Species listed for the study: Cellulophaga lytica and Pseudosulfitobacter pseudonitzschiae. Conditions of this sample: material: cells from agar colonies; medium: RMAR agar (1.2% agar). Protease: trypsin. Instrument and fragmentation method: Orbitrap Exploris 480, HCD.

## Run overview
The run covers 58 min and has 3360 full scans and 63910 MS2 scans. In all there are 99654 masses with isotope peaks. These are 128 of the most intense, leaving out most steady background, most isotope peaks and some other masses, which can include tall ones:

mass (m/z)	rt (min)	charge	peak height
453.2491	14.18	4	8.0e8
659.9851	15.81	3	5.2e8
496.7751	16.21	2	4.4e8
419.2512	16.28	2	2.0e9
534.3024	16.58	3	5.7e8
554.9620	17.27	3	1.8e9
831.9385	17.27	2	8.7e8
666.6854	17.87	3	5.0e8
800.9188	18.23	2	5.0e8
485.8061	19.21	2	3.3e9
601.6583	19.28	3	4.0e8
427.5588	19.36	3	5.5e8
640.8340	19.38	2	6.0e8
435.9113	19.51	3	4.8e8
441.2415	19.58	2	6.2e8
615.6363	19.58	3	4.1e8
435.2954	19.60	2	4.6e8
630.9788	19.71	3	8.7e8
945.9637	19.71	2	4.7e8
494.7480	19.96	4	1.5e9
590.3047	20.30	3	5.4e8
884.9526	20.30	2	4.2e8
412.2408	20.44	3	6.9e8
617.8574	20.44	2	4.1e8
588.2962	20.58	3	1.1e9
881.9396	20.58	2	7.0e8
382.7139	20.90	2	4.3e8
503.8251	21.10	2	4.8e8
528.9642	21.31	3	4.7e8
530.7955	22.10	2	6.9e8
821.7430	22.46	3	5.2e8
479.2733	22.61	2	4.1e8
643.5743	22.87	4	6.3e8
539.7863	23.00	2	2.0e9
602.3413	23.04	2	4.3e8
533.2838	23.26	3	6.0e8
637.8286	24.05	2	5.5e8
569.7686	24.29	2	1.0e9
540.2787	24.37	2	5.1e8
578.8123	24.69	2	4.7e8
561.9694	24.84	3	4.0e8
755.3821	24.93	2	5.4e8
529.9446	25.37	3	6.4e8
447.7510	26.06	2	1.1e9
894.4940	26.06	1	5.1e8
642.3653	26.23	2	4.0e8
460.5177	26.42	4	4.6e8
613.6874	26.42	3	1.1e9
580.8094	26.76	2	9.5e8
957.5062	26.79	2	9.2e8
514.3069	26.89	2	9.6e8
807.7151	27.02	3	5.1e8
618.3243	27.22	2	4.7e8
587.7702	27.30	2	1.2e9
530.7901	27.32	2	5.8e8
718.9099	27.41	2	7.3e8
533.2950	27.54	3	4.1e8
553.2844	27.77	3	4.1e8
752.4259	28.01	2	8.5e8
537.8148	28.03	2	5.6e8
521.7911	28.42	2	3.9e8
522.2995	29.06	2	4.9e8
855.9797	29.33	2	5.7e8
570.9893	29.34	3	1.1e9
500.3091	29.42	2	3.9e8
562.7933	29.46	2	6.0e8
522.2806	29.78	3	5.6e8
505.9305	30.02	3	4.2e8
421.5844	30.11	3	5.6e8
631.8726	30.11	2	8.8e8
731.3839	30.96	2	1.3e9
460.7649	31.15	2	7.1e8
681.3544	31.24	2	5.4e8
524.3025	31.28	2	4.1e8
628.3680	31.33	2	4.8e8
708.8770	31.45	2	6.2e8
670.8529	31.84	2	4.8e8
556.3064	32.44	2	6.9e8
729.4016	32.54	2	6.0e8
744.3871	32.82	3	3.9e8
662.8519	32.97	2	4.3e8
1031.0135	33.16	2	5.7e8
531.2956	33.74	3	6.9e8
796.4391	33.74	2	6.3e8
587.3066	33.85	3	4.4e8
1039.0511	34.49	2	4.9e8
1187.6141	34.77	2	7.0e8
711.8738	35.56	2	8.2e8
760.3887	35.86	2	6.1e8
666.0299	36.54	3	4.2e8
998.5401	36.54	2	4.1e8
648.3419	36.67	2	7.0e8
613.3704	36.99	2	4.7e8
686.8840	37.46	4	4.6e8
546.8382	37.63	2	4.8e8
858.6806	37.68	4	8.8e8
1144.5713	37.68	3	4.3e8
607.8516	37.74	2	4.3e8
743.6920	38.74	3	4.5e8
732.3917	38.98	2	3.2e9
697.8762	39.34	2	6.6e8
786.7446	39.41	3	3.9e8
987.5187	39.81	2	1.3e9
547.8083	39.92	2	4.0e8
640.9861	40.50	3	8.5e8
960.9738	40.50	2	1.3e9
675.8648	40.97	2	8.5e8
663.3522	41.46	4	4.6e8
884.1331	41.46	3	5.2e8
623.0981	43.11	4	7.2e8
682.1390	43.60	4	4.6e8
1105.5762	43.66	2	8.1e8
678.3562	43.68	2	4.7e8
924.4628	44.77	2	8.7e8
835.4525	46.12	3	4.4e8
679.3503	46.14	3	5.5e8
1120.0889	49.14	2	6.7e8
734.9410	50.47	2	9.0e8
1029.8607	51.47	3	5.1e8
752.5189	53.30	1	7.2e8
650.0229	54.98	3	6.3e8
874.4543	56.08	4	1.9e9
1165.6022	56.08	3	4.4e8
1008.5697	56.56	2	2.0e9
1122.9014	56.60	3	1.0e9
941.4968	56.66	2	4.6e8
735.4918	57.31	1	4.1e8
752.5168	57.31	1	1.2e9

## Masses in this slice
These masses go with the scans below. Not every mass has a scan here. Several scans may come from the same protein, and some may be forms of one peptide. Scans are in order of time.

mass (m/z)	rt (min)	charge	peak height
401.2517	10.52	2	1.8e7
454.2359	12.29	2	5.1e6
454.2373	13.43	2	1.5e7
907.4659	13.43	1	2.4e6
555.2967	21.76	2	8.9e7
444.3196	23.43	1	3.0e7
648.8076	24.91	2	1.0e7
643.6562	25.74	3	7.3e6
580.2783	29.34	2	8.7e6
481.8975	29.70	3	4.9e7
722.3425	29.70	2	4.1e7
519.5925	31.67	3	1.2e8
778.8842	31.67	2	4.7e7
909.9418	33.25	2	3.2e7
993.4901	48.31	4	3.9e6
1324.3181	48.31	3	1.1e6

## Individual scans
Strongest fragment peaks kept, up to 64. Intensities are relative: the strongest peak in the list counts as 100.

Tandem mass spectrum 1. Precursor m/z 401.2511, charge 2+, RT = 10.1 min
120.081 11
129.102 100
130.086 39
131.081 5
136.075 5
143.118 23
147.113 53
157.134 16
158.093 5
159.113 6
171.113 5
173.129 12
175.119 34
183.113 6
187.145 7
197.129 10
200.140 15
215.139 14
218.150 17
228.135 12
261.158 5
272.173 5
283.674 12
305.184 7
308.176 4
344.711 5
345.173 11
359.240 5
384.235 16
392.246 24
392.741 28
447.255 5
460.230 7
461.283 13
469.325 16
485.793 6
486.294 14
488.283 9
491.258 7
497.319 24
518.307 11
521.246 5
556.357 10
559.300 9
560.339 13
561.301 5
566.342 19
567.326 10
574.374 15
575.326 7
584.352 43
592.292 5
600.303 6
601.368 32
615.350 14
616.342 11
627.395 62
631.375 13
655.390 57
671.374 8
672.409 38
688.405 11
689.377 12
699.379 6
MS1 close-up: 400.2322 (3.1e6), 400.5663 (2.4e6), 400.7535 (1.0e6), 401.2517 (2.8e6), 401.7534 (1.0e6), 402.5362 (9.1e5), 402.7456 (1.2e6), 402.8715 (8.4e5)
Ion assignments: y1 (147.11), y2 (218.15), y3 (305.18), b3 (384.24), b4 (497.32), b5 (584.35), b6 (655.39), y1-H2O (129.10), y1-NH3 (130.09), y2-H2O (200.14), b5-H2O (566.34), b5-NH3 (567.33), b5-H2O²⁺ (283.67), a4 (469.33), a5 (556.36), a6 (627.40), prec-H2O²⁺ (392.25), prec-NH3²⁺ (392.74)
Best candidate: RLNLSAK
Match confidence: 85%
Other candidates: none close
Protein: Branched-chain-amino-acid aminotransferase (Celly_0337, F0RHR3)

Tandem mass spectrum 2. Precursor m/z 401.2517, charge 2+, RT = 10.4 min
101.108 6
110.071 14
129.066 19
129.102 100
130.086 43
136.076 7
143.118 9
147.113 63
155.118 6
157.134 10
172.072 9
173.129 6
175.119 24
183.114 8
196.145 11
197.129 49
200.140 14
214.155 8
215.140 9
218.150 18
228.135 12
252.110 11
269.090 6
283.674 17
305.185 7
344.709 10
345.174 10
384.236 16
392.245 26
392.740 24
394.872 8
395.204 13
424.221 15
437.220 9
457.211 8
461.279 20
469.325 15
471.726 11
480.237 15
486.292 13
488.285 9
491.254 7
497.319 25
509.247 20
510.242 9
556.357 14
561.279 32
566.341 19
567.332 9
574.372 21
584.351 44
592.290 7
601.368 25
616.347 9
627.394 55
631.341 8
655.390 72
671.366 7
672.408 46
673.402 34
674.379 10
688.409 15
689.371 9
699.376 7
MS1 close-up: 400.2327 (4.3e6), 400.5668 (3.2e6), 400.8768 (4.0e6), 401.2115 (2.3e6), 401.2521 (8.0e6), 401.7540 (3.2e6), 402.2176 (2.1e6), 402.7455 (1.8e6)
Same precursor as scan 1 and at about the same time. Recurring here: that scan's b3, b4, b5, b6, y1, y2 and y3.
Ion assignments: y1 (147.11), y2 (218.15), y3 (305.19), b3 (384.24), b4 (497.32), b5 (584.35), b6 (655.39), y1-H2O (129.10), y1-NH3 (130.09), y2-H2O (200.14), b5-H2O (566.34), b5-H2O²⁺ (283.67), a4 (469.33), a5 (556.36), a6 (627.39), prec-H2O²⁺ (392.25), prec-NH3²⁺ (392.74), K immonium (101.11)
Best candidate: RLNLSAK
Match confidence: 95%
Other candidates: none close
Protein: Branched-chain-amino-acid aminotransferase (Celly_0337, F0RHR3)

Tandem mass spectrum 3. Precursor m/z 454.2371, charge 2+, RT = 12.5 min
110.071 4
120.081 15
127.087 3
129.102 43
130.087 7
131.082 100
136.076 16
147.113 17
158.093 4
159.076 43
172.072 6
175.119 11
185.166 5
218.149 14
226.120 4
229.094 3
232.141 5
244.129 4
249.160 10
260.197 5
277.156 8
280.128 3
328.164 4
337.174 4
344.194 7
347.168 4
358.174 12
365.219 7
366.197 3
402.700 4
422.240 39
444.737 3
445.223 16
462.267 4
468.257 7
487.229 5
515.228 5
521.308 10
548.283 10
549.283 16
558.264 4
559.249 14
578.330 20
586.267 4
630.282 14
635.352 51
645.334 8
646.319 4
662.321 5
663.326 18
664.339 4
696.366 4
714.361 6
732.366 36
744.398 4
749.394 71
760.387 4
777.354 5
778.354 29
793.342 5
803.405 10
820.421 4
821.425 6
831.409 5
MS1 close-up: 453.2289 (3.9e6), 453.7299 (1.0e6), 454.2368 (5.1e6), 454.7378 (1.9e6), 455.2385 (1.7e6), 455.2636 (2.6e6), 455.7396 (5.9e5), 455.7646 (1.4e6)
Ion assignments: y1 (147.11), y2 (218.15), y3 (365.22), y4 (422.24), y5 (521.31), y6 (578.33), y7 (635.35), y8 (749.39), b2 (159.08), y1-H2O (129.10), y1-NH3 (130.09), y8-NH3 (732.37), y9-NH3 (803.41), a2 (131.08), internal-NG (172.07), internal-NGG (229.09), internal-NGGV (328.16), F immonium (120.08)
Best candidate: SANGGVGFAK
Match confidence: 99%
Other candidates: none close
Protein: Branched-chain-amino-acid aminotransferase (Celly_0337, F0RHR3)
Probably co-isolated: KDNPFER/2 at m/z 453.23, with y1 (175.12), b2 (244.13), b3 (358.17), y4 (548.28), y5 (662.32), y6 (777.35)

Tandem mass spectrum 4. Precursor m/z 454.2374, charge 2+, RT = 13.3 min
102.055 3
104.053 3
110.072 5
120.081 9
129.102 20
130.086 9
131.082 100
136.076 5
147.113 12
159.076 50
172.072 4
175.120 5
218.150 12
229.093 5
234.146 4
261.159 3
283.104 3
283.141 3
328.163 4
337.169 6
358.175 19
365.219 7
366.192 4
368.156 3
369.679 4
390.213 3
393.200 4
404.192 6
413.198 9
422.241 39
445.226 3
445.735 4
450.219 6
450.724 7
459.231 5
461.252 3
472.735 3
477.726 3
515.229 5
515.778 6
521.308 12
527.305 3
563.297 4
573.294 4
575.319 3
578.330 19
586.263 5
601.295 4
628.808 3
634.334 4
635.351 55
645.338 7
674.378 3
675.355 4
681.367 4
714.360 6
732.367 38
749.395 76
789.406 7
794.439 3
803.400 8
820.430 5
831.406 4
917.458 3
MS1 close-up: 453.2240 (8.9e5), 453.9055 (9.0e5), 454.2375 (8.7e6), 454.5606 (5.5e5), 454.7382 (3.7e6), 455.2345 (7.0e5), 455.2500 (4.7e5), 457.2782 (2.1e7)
Same precursor as scan 3. The peaks in common include scan 3's y1, y2, y3, y4, y5, y6, y7 and y8.
Ion assignments: y1 (147.11), y2 (218.15), y3 (365.22), y4 (422.24), y5 (521.31), y5²⁺ (261.16), y6 (578.33), y7 (635.35), y8 (749.40), y9 (820.43), b2 (159.08), y1-H2O (129.10), y1-NH3 (130.09), y8-NH3 (732.37), y9-NH3 (803.40), a2 (131.08), prec-H2O²⁺ (445.23), internal-NG (172.07), internal-NGG (229.09), internal-NGGV (328.16), F immonium (120.08)
Best candidate: SANGGVGFAK
Match confidence: 99%
Other candidates: none close
Protein: Branched-chain-amino-acid aminotransferase (Celly_0337, F0RHR3)

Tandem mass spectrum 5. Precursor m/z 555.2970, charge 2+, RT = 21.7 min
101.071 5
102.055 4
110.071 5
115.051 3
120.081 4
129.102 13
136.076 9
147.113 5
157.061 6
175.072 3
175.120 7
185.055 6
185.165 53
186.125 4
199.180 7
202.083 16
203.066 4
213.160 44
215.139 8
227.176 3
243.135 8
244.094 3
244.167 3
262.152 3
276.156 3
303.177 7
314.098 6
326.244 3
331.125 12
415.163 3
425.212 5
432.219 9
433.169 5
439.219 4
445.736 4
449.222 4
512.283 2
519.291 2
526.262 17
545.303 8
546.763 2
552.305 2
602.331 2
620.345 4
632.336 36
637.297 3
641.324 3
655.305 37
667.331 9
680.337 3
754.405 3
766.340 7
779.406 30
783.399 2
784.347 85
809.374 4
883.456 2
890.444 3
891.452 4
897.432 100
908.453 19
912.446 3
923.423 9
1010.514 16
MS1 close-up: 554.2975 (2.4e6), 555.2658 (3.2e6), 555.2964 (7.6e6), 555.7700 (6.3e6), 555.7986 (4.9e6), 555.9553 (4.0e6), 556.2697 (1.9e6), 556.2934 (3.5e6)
Ion assignments: y1 (175.12), y2 (262.15), y3 (425.21), y4 (526.26), y5 (655.31), y6 (784.35), y7 (897.43), y7²⁺ (449.22), y8 (1010.51), b2 (213.16), b3 (326.24), y5-H2O (637.30), y6-H2O (766.34), a2 (185.17), internal-LI-CO (199.18), internal-IE-CO (215.14), internal-LI (227.18), internal-IE (243.14), E immonium (102.06), Y immonium (136.08)
Best candidate: VLIEETYSR
Match confidence: 99%
Other candidates: none close
Protein: Branched-chain-amino-acid aminotransferase (Celly_0337, F0RHR3)
Probably co-isolated: KGIGYTYEIEEVHK/3 at m/z 555.96, with y1 (147.11), b2 (186.13), y4 (512.28), b5 (519.29), b6 (620.35), y5 (641.32), y6 (754.41), b7 (783.40), y7 (883.46), b8 (912.45)

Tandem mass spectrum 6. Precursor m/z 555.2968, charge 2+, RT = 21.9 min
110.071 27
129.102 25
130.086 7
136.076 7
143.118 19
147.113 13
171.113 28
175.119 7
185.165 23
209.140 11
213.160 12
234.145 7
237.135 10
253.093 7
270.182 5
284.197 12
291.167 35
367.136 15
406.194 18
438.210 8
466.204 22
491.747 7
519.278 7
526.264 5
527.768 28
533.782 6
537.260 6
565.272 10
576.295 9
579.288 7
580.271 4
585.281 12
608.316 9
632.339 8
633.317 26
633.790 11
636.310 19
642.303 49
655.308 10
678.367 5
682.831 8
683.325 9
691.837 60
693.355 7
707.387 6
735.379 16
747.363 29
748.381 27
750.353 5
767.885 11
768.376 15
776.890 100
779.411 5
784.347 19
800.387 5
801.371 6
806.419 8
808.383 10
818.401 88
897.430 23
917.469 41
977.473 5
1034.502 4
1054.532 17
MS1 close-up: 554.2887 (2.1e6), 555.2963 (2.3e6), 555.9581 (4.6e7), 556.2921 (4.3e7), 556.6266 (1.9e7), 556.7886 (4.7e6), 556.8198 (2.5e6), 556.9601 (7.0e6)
The same precursor as scan 5 and at about the same time. Recurring here: scan 5's b2, y1, y4, y5, y6 and y7.
Ion assignments: y1 (175.12), y4 (526.26), y5 (655.31), y6 (784.35), y7 (897.43), b2 (213.16), b8-H2O (917.47), a2 (185.17), Y immonium (136.08)
Best candidate: VLIEETYSR
Match confidence: 90%
Other candidates: none close
Protein: Branched-chain-amino-acid aminotransferase (Celly_0337, F0RHR3)
Probably co-isolated: LGLVNDHVANGGLDGSK/3 at m/z 555.96, with y1 (147.11), b2 (171.11), y2 (234.15), b3 (284.20), y3 (291.17), y4 (406.19), y5 (519.28), y7 (633.32), y8 (747.36), y9 (818.40), y11 (1054.53)

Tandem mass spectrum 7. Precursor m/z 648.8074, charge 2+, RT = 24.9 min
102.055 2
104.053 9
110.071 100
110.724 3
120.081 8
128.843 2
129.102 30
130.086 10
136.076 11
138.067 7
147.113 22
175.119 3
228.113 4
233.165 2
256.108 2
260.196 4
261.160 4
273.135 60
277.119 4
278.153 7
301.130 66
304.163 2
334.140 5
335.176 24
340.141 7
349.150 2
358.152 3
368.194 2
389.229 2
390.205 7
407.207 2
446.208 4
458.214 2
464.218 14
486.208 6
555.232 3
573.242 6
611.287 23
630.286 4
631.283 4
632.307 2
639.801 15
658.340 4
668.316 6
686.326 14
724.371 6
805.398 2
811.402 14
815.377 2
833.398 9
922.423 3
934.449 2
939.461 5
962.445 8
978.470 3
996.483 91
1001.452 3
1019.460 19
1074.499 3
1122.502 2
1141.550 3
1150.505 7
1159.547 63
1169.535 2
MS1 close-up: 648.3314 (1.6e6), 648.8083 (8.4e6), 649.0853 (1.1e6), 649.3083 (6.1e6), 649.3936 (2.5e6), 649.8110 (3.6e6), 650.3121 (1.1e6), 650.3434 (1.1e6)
Ion assignments: y1 (147.11), y2 (278.15), y3 (335.18), y4 (464.22), y5 (611.29), y6 (724.37), y7 (811.40), y8 (939.46), y9 (996.48), y10 (1159.55), b2 (301.13), b3 (358.15), b4 (486.21), b5 (573.24), b6 (686.33), b7 (833.40), b8 (962.45), b9 (1019.46), b10 (1150.51), y1-H2O (129.10), y1-NH3 (130.09), y4-H2O (446.21), y9-H2O (978.47), b3-H2O (340.14), b5-H2O (555.23), b6-H2O (668.32), b7-H2O (815.38), b9-H2O (1001.45), a2 (273.14), a4 (458.21), a7 (805.40), a8 (934.45), a10 (1122.50), prec-H2O²⁺ (639.80), internal-IF-CO (233.17), internal-IF (261.16), internal-FE (277.12), internal-FEG (334.14), internal-YGQ (349.15), internal-IFE (390.21), E immonium (102.06), M immonium (104.05), H immonium (110.07), F immonium (120.08), Y immonium (136.08)
Best candidate: HYGQSIFEGMK
Match confidence: 99%
Other candidates: none close
Protein: Branched-chain-amino-acid aminotransferase (Celly_0337, F0RHR3)

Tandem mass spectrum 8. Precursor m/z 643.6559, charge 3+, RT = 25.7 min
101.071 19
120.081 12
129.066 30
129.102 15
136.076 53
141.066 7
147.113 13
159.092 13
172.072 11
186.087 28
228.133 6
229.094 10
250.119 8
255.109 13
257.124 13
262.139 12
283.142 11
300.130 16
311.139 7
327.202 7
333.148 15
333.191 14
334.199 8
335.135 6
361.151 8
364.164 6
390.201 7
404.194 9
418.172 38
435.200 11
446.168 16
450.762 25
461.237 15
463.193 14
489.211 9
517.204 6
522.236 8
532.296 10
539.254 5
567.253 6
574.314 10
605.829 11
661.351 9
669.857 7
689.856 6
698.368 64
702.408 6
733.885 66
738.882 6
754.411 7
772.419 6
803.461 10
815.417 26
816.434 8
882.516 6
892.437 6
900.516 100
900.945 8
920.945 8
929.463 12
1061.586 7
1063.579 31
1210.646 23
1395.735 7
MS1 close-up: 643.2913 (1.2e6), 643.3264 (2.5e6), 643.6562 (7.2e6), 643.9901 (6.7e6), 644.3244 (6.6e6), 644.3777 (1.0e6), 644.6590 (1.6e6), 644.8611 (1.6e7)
Ion assignments: y1 (147.11), y2 (262.14), y3 (390.20), y4 (461.24), y5 (574.31), y6 (702.41), y7 (803.46), y8 (900.52), y8²⁺ (450.76), y9 (1063.58), y9²⁺ (532.30), y10 (1210.65), y10²⁺ (605.83), y11²⁺ (669.86), y12 (1395.74), y12²⁺ (698.37), y13²⁺ (733.89), y14²⁺ (815.42), y16²⁺ (900.95), y17²⁺ (929.46), b2 (129.07), b3 (186.09), b4 (300.13), b5 (463.19), y1-H2O (129.10), y8-H2O (882.52), y11-NH3²⁺ (661.35), y12-NH3²⁺ (689.86), y16-NH3²⁺ (892.44), y17-NH3²⁺ (920.95), b5-NH3 (446.17), b6-NH3 (517.20), a2 (101.07), a5 (435.20), internal-GN (172.07), internal-GGN (229.09), internal-AGQ (257.12), internal-FY-CO (283.14), internal-FY (311.14), internal-PTK (327.20), internal-GNY (335.14), internal-AGQF (404.19), F immonium (120.08), Y immonium (136.08)
Best candidate: AGGNYAGQFYPTKLAQDK
Match confidence: 99%
Other candidates: none close
Protein: Branched-chain-amino-acid aminotransferase (Celly_0337, F0RHR3)

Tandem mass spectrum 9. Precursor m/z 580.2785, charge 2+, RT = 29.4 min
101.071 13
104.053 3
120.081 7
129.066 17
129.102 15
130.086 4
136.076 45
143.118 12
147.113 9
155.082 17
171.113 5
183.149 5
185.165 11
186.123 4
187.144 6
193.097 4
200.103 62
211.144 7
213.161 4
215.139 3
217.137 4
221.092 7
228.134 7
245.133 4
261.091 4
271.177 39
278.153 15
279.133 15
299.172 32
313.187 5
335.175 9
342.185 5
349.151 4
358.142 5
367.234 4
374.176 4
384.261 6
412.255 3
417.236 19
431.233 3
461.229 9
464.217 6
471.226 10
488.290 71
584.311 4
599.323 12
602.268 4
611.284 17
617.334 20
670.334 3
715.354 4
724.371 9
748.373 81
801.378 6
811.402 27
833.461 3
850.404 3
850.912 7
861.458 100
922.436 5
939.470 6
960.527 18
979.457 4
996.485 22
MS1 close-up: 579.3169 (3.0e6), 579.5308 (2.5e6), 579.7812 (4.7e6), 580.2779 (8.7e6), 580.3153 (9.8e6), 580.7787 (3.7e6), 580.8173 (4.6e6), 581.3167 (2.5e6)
Relative to scan 7, the neutral mass is about 137.06 Da lighter. Shared peaks include that scan's y2, y3, y4, y5, y6, y7, y8 and y9. Shifted by that mass: that scan's b3 to 221.09 (b2 here), b4 to 349.15 (b3 here).
Ion assignments: y1 (147.11), y2 (278.15), y3 (335.18), y4 (464.22), y5 (611.28), y6 (724.37), y7 (811.40), y8 (939.47), y9 (996.49), b2 (221.09), b3 (349.15), y1-H2O (129.10), y1-NH3 (130.09), y8-NH3 (922.44), y8-H2O²⁺ (461.23), y9-NH3 (979.46), a2 (193.10), Q immonium (101.07), M immonium (104.05), F immonium (120.08), Y immonium (136.08)
Best candidate: YGQSIFEGMK
Match confidence: 99%
Other candidates: none close
Protein: Branched-chain-amino-acid aminotransferase (Celly_0337, F0RHR3)

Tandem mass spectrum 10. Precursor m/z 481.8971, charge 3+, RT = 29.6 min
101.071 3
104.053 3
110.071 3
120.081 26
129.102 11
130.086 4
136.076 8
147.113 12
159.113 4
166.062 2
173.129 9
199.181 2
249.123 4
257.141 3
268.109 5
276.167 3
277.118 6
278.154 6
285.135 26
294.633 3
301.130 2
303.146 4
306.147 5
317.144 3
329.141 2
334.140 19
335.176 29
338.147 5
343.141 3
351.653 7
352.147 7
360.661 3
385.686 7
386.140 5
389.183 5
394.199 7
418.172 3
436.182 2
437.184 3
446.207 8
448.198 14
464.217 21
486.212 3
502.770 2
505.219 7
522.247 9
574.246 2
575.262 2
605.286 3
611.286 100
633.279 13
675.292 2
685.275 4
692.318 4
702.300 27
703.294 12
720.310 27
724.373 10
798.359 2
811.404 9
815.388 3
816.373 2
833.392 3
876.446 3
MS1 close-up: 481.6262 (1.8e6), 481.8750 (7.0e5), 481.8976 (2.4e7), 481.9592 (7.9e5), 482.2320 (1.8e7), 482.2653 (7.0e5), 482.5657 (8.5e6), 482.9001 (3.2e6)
Compared with scan 7, the neutral mass is about 147.07 Da heavier. Recurring here: that scan's y1, y2, y3, y4, y5, y6 and y7. Moved by the same mass: that scan's b2 to 448.20 (b3 here), b3 to 505.22 (b4 here), b4 to 633.28 (b5 here), b5 to 720.31 (b6 here), b6 to 833.39 (b7 here).
Ion assignments: y1 (147.11), y2 (278.15), y3 (335.18), y4 (464.22), y5 (611.29), y5²⁺ (306.15), y6 (724.37), y7 (811.40), b2 (285.14), b3 (448.20), b4 (505.22), b5 (633.28), b5²⁺ (317.14), b6 (720.31), b6²⁺ (360.66), b7 (833.39), y1-H2O (129.10), y1-NH3 (130.09), y4-H2O (446.21), b6-H2O (702.30), b6-H2O²⁺ (351.65), b6-NH3²⁺ (352.15), b7-H2O (815.39), b7-NH3 (816.37), a2 (257.14), a5 (605.29), a6 (692.32), internal-FE-CO (249.12), internal-FE (277.12), internal-HY (301.13), internal-FEG (334.14), internal-YGQS (436.18), internal-HYGQ (486.21), Q immonium (101.07), M immonium (104.05), H immonium (110.07), F immonium (120.08), Y immonium (136.08)
Best candidate: FHYGQSIFEGMK
Match confidence: 99%
Other candidates: none close
Protein: Branched-chain-amino-acid aminotransferase (Celly_0337, F0RHR3)

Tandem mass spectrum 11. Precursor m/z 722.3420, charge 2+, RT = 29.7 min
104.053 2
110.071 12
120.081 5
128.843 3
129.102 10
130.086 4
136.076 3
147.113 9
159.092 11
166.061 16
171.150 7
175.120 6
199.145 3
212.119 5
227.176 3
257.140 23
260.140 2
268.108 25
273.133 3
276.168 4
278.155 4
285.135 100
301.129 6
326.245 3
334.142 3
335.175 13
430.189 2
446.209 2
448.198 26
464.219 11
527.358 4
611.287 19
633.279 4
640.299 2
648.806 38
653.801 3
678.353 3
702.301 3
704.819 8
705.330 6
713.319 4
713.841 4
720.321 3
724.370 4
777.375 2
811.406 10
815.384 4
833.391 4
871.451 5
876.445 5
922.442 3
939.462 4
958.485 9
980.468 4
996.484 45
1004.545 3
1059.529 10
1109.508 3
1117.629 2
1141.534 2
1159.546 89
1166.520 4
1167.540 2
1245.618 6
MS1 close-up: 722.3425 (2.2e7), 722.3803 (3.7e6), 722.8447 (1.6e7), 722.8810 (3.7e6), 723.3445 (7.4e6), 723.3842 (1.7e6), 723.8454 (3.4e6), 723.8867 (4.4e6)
The same neutral mass as scan 10, at another charge and at about the same time. Recurring here: scan 10's b7, y1, y2, y3, y4, y5, y6 and y7.
Ion assignments: y1 (147.11), y2 (278.16), y3 (335.18), y4 (464.22), y5 (611.29), y6 (724.37), y7 (811.41), y8 (939.46), y9 (996.48), y10 (1159.55), y11²⁺ (648.81), b2 (285.14), b3 (448.20), b5 (633.28), b7 (833.39), b8 (980.47), b9 (1109.51), b10 (1166.52), y1-H2O (129.10), y1-NH3 (130.09), y4-H2O (446.21), y8-NH3 (922.44), y10-H2O (1141.53), y11-NH3²⁺ (640.30), b3-H2O (430.19), b6-H2O (702.30), b7-H2O (815.38), a2 (257.14), internal-HY-CO (273.13), internal-HY (301.13), internal-FEG (334.14), M immonium (104.05), H immonium (110.07), F immonium (120.08), Y immonium (136.08)
Best candidate: FHYGQSIFEGMK
Match confidence: 99%
Other candidates: none close
Protein: Branched-chain-amino-acid aminotransferase (Celly_0337, F0RHR3)

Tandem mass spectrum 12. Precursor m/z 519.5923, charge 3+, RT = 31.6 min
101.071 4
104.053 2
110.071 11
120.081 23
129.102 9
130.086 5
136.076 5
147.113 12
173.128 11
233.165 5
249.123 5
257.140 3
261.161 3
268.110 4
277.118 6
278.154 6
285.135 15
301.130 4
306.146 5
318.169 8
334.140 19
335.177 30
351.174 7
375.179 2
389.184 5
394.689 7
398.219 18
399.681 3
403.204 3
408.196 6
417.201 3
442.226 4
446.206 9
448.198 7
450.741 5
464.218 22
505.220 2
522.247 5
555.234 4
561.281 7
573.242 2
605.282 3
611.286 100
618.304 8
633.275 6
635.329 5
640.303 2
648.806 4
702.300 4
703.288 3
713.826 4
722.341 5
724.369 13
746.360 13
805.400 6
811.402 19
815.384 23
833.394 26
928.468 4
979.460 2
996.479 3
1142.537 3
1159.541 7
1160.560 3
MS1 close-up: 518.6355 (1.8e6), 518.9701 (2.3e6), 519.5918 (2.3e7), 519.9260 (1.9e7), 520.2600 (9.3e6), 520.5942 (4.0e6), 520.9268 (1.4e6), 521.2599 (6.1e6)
Compared with scan 10, this peptide measures about 113.09 Da heavier. Shared peaks include that scan's y1, y2, y3, y4, y5, y5²⁺, y6 and y7. Moved by the same mass: that scan's b2 to 398.22 (b3 here), b3 to 561.28 (b4 here), b4 to 618.30 (b5 here), b5 to 746.36 (b6 here), b6 to 833.39 (b7 here).
Ion assignments: y1 (147.11), y2 (278.15), y3 (335.18), y4 (464.22), y5 (611.29), y5²⁺ (306.15), y6 (724.37), y7 (811.40), y9 (996.48), y10 (1159.54), y11²⁺ (648.81), y12²⁺ (722.34), b2 (261.16), b3 (398.22), b4 (561.28), b5 (618.30), b6 (746.36), b7 (833.39), b7²⁺ (417.20), b11²⁺ (640.30), y1-H2O (129.10), y1-NH3 (130.09), y4-H2O (446.21), y9-NH3 (979.46), y12-NH3²⁺ (713.83), b7-H2O (815.38), b7-H2O²⁺ (408.20), b8-H2O (928.47), a2 (233.17), a7 (805.40), internal-FE-CO (249.12), internal-FH-CO (257.14), internal-FE (277.12), internal-FH (285.14), internal-HY (301.13), internal-FEG (334.14), internal-FHY (448.20), internal-FHYG (505.22), Q immonium (101.07), M immonium (104.05), H immonium (110.07), F immonium (120.08), Y immonium (136.08)
Best candidate: IFHYGQSIFEGMK
Match confidence: 99%
Other candidates: none close
Protein: Branched-chain-amino-acid aminotransferase (Celly_0337, F0RHR3)

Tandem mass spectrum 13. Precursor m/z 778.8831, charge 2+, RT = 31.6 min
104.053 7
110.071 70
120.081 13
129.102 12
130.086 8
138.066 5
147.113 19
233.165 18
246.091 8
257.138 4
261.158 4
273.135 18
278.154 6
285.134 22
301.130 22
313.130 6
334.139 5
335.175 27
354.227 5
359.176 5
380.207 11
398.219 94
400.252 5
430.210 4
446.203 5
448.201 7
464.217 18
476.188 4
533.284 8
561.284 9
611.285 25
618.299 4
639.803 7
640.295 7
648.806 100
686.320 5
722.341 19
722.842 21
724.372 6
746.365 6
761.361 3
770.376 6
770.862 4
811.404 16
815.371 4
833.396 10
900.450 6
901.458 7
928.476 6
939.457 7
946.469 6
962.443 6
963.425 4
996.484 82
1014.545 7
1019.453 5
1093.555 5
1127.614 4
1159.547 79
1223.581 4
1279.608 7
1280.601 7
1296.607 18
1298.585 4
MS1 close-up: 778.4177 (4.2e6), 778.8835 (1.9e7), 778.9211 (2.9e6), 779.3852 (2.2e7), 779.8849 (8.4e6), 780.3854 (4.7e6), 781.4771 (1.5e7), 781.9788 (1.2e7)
The same neutral mass as scan 12, in a different charge state and at about the same time. The peaks in common include scan 12's y4, y5, y6, y7, y9, y10, y11²⁺ and y12²⁺.
Ion assignments: y1 (147.11), y2 (278.15), y3 (335.18), y4 (464.22), y5 (611.29), y6 (724.37), y7 (811.40), y8 (939.46), y9 (996.48), y10 (1159.55), y11 (1296.61), y11²⁺ (648.81), y12²⁺ (722.34), b2 (261.16), b3 (398.22), b4 (561.28), b5 (618.30), b6 (746.37), b7 (833.40), b8 (946.47), b9 (1093.56), b11 (1279.61), y1-H2O (129.10), y1-NH3 (130.09), y4-H2O (446.20), y11-H2O²⁺ (639.80), y11-NH3²⁺ (640.30), b3-H2O (380.21), b8-H2O (928.48), a2 (233.17), a4 (533.28), prec-NH3²⁺ (770.38), internal-FH-CO (257.14), internal-HY-CO (273.14), internal-FH (285.13), internal-HY (301.13), internal-FEG (334.14), internal-FHY (448.20), M immonium (104.05), H immonium (110.07), F immonium (120.08), y12²⁺+i (722.84), b11+i (1280.60)
Best candidate: IFHYGQSIFEGMK
Match confidence: 99%
Other candidates: none close
Protein: Branched-chain-amino-acid aminotransferase (Celly_0337, F0RHR3)

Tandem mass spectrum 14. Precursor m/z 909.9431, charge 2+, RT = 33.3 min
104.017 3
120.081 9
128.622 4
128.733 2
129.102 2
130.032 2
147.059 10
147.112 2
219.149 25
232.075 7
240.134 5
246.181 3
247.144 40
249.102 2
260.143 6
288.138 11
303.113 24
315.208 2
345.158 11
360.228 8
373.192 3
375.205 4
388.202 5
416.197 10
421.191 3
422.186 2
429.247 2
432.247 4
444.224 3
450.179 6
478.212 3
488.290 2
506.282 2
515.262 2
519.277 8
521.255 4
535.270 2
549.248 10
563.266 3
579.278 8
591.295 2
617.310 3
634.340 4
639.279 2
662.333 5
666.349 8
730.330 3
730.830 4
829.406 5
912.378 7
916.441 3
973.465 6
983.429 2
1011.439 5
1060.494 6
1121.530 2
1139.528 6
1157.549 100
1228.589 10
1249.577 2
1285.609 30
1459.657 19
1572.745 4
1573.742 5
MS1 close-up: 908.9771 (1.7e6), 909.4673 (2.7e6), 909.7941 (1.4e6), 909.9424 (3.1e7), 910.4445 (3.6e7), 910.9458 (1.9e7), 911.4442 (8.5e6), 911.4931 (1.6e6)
Ion assignments: y1 (147.11), y2 (246.18), y4 (432.25), y5 (519.28), y6 (666.35), y7 (829.41), y8 (916.44), y9 (973.47), y10 (1060.49), y11 (1157.55), y11²⁺ (579.28), y12 (1228.59), y13 (1285.61), y14 (1459.66), y14²⁺ (730.33), y15 (1572.75), b2 (247.14), b3 (360.23), b5 (591.30), b6 (662.33), y1-H2O (129.10), y11-H2O (1139.53), a2 (219.15), a6 (634.34), internal-C[+71.0371]G (232.08), internal-IC[+71.0371]-CO (260.14), internal-IC[+71.0371] (288.14), internal-C[+71.0371]GA (303.11), internal-IC[+71.0371]G (345.16), internal-IC[+71.0371]GA (416.20), internal-PSGSYF (639.28), F immonium (120.08), y14²⁺+i (730.83), y15+i (1573.74)
Best candidate: FVIC[+71.0371]GAPSGSYFSGEVK
Match confidence: 90%
Other candidates: none close
Protein: Branched-chain-amino-acid aminotransferase (Celly_0337, F0RHR3)

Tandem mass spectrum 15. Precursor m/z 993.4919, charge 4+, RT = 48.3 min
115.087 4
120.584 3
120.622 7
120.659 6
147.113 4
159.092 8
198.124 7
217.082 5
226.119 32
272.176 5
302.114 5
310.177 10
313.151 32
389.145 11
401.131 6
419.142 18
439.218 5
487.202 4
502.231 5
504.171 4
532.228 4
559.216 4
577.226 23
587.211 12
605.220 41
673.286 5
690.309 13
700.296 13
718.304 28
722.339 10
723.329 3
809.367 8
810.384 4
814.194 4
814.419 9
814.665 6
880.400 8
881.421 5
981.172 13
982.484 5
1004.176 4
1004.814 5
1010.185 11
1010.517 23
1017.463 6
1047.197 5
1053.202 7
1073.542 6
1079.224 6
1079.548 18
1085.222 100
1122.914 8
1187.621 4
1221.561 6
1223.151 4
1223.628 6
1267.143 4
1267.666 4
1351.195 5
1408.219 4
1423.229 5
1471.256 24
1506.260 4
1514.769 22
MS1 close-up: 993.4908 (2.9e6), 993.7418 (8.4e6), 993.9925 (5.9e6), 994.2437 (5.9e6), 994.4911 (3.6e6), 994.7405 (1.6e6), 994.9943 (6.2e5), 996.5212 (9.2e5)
Ion assignments: y1 (147.11), y2 (310.18), y3 (439.22), y5²⁺ (313.15), y6 (722.34), y7 (809.37), y8 (880.40), y9 (1017.46), y11 (1221.56), y27²⁺ (1471.26), y27³⁺ (981.17), y28²⁺ (1514.77), y28³⁺ (1010.19), y30³⁺ (1085.22), y31³⁺ (1122.91), b2 (217.08), b4 (419.14), b5 (605.22), b6 (718.30), y28-NH3²⁺ (1506.26), b4-H2O (401.13), b5-H2O (587.21), b6-H2O (700.30), a5 (577.23), a6 (690.31), internal-PQ-CO (198.12), internal-PQ (226.12), internal-DW (302.11), internal-SDW (389.15), internal-SDWI (502.23), internal-DSDW (504.17), W immonium (159.09), y28³⁺+i (1010.52)
Best candidate: TDSDWIPQSPGSSLYIRPFIFATGLGFHASPADEYK
Match confidence: 90%
Other candidates: none close
Protein: Branched-chain-amino-acid aminotransferase (Celly_0337, F0RHR3)

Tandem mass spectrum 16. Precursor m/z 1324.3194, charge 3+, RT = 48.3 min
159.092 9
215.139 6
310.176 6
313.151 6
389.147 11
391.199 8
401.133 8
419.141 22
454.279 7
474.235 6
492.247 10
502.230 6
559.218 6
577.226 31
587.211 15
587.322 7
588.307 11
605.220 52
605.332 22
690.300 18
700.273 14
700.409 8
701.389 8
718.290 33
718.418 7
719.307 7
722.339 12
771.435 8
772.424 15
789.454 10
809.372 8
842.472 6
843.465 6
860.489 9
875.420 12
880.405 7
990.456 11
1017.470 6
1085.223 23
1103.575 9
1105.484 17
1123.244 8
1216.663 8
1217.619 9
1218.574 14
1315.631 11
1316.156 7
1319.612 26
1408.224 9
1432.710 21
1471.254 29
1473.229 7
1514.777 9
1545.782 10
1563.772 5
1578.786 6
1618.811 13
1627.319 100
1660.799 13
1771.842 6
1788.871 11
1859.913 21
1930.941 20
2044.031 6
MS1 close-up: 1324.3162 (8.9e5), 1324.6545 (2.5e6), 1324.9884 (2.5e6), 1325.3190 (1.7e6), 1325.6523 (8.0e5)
The same neutral mass as scan 15, in a different charge state and at about the same time. Recurring here: scan 15's y2, y5²⁺, y6, y7, y8, y9, y27²⁺ and y28²⁺.
Ion assignments: y2 (310.18), y5²⁺ (313.15), y6 (722.34), y7 (809.37), y8 (880.41), y9 (1017.47), y15 (1563.77), y27²⁺ (1471.25), y28²⁺ (1514.78), y29²⁺ (1578.79), y30²⁺ (1627.32), b4 (419.14), b5 (605.22), y20-H2O²⁺ (1103.58), y30-NH3²⁺ (1618.81), b4-H2O (401.13), b5-H2O (587.21), a5 (577.23), internal-SDW (389.15), internal-SDWI (502.23), W immonium (159.09)
Best candidate: TDSDWIPQSPGSSLYIRPFIFATGLGFHASPADEYK
Match confidence: 90%
Other candidates: none close
Protein: Branched-chain-amino-acid aminotransferase (Celly_0337, F0RHR3)
Probably co-isolated: TLYNLLAAQDILTLDDYEEHLGK/2 at m/z 1324.68, with b2 (215.14), y4 (454.28), b4 (492.25), b5 (605.33), b6 (718.42), b7 (789.45), b8 (860.49), y8 (990.46), y9 (1105.48), b11 (1216.66), y10 (1218.57), y11 (1319.61), y13 (1545.78), y15 (1788.87), y16 (1859.91), y17 (1930.94), y18 (2044.03)

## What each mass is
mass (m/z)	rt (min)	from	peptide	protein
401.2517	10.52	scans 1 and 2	RLNLSAK	Branched-chain-amino-acid aminotransferase (F0RHR3)
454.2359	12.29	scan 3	SANGGVGFAK	Branched-chain-amino-acid aminotransferase (F0RHR3)
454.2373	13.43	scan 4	SANGGVGFAK	Branched-chain-amino-acid aminotransferase (F0RHR3)
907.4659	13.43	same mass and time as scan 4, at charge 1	SANGGVGFAK	Branched-chain-amino-acid aminotransferase (F0RHR3)
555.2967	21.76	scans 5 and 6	VLIEETYSR	Branched-chain-amino-acid aminotransferase (F0RHR3)
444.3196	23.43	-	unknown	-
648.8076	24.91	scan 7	HYGQSIFEGMK	Branched-chain-amino-acid aminotransferase (F0RHR3)
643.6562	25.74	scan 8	AGGNYAGQFYPTKLAQDK	Branched-chain-amino-acid aminotransferase (F0RHR3)
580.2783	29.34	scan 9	YGQSIFEGMK	Branched-chain-amino-acid aminotransferase (F0RHR3)
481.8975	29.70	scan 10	FHYGQSIFEGMK	Branched-chain-amino-acid aminotransferase (F0RHR3)
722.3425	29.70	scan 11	FHYGQSIFEGMK	Branched-chain-amino-acid aminotransferase (F0RHR3)
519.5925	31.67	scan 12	IFHYGQSIFEGMK	Branched-chain-amino-acid aminotransferase (F0RHR3)
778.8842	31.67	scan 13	IFHYGQSIFEGMK	Branched-chain-amino-acid aminotransferase (F0RHR3)
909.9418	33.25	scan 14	FVIC[+71.0371]GAPSGSYFSGEVK	Branched-chain-amino-acid aminotransferase (F0RHR3)
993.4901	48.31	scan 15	TDSDWIPQSPGSSLYIRPFIFATGLGFHASPADEYK	Branched-chain-amino-acid aminotransferase (F0RHR3)
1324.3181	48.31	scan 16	TDSDWIPQSPGSSLYIRPFIFATGLGFHASPADEYK	Branched-chain-amino-acid aminotransferase (F0RHR3)

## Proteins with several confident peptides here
- Scans 1, 2, 3, 4, 5, 6, 7, 8, 9, 10, 11, 12, 13, 14, 15 and 16: 10 peptides of Branched-chain-amino-acid aminotransferase (Celly_0337, F0RHR3). These scans cover residues 65-77, 97-103 and 125-214 of its 356 residues.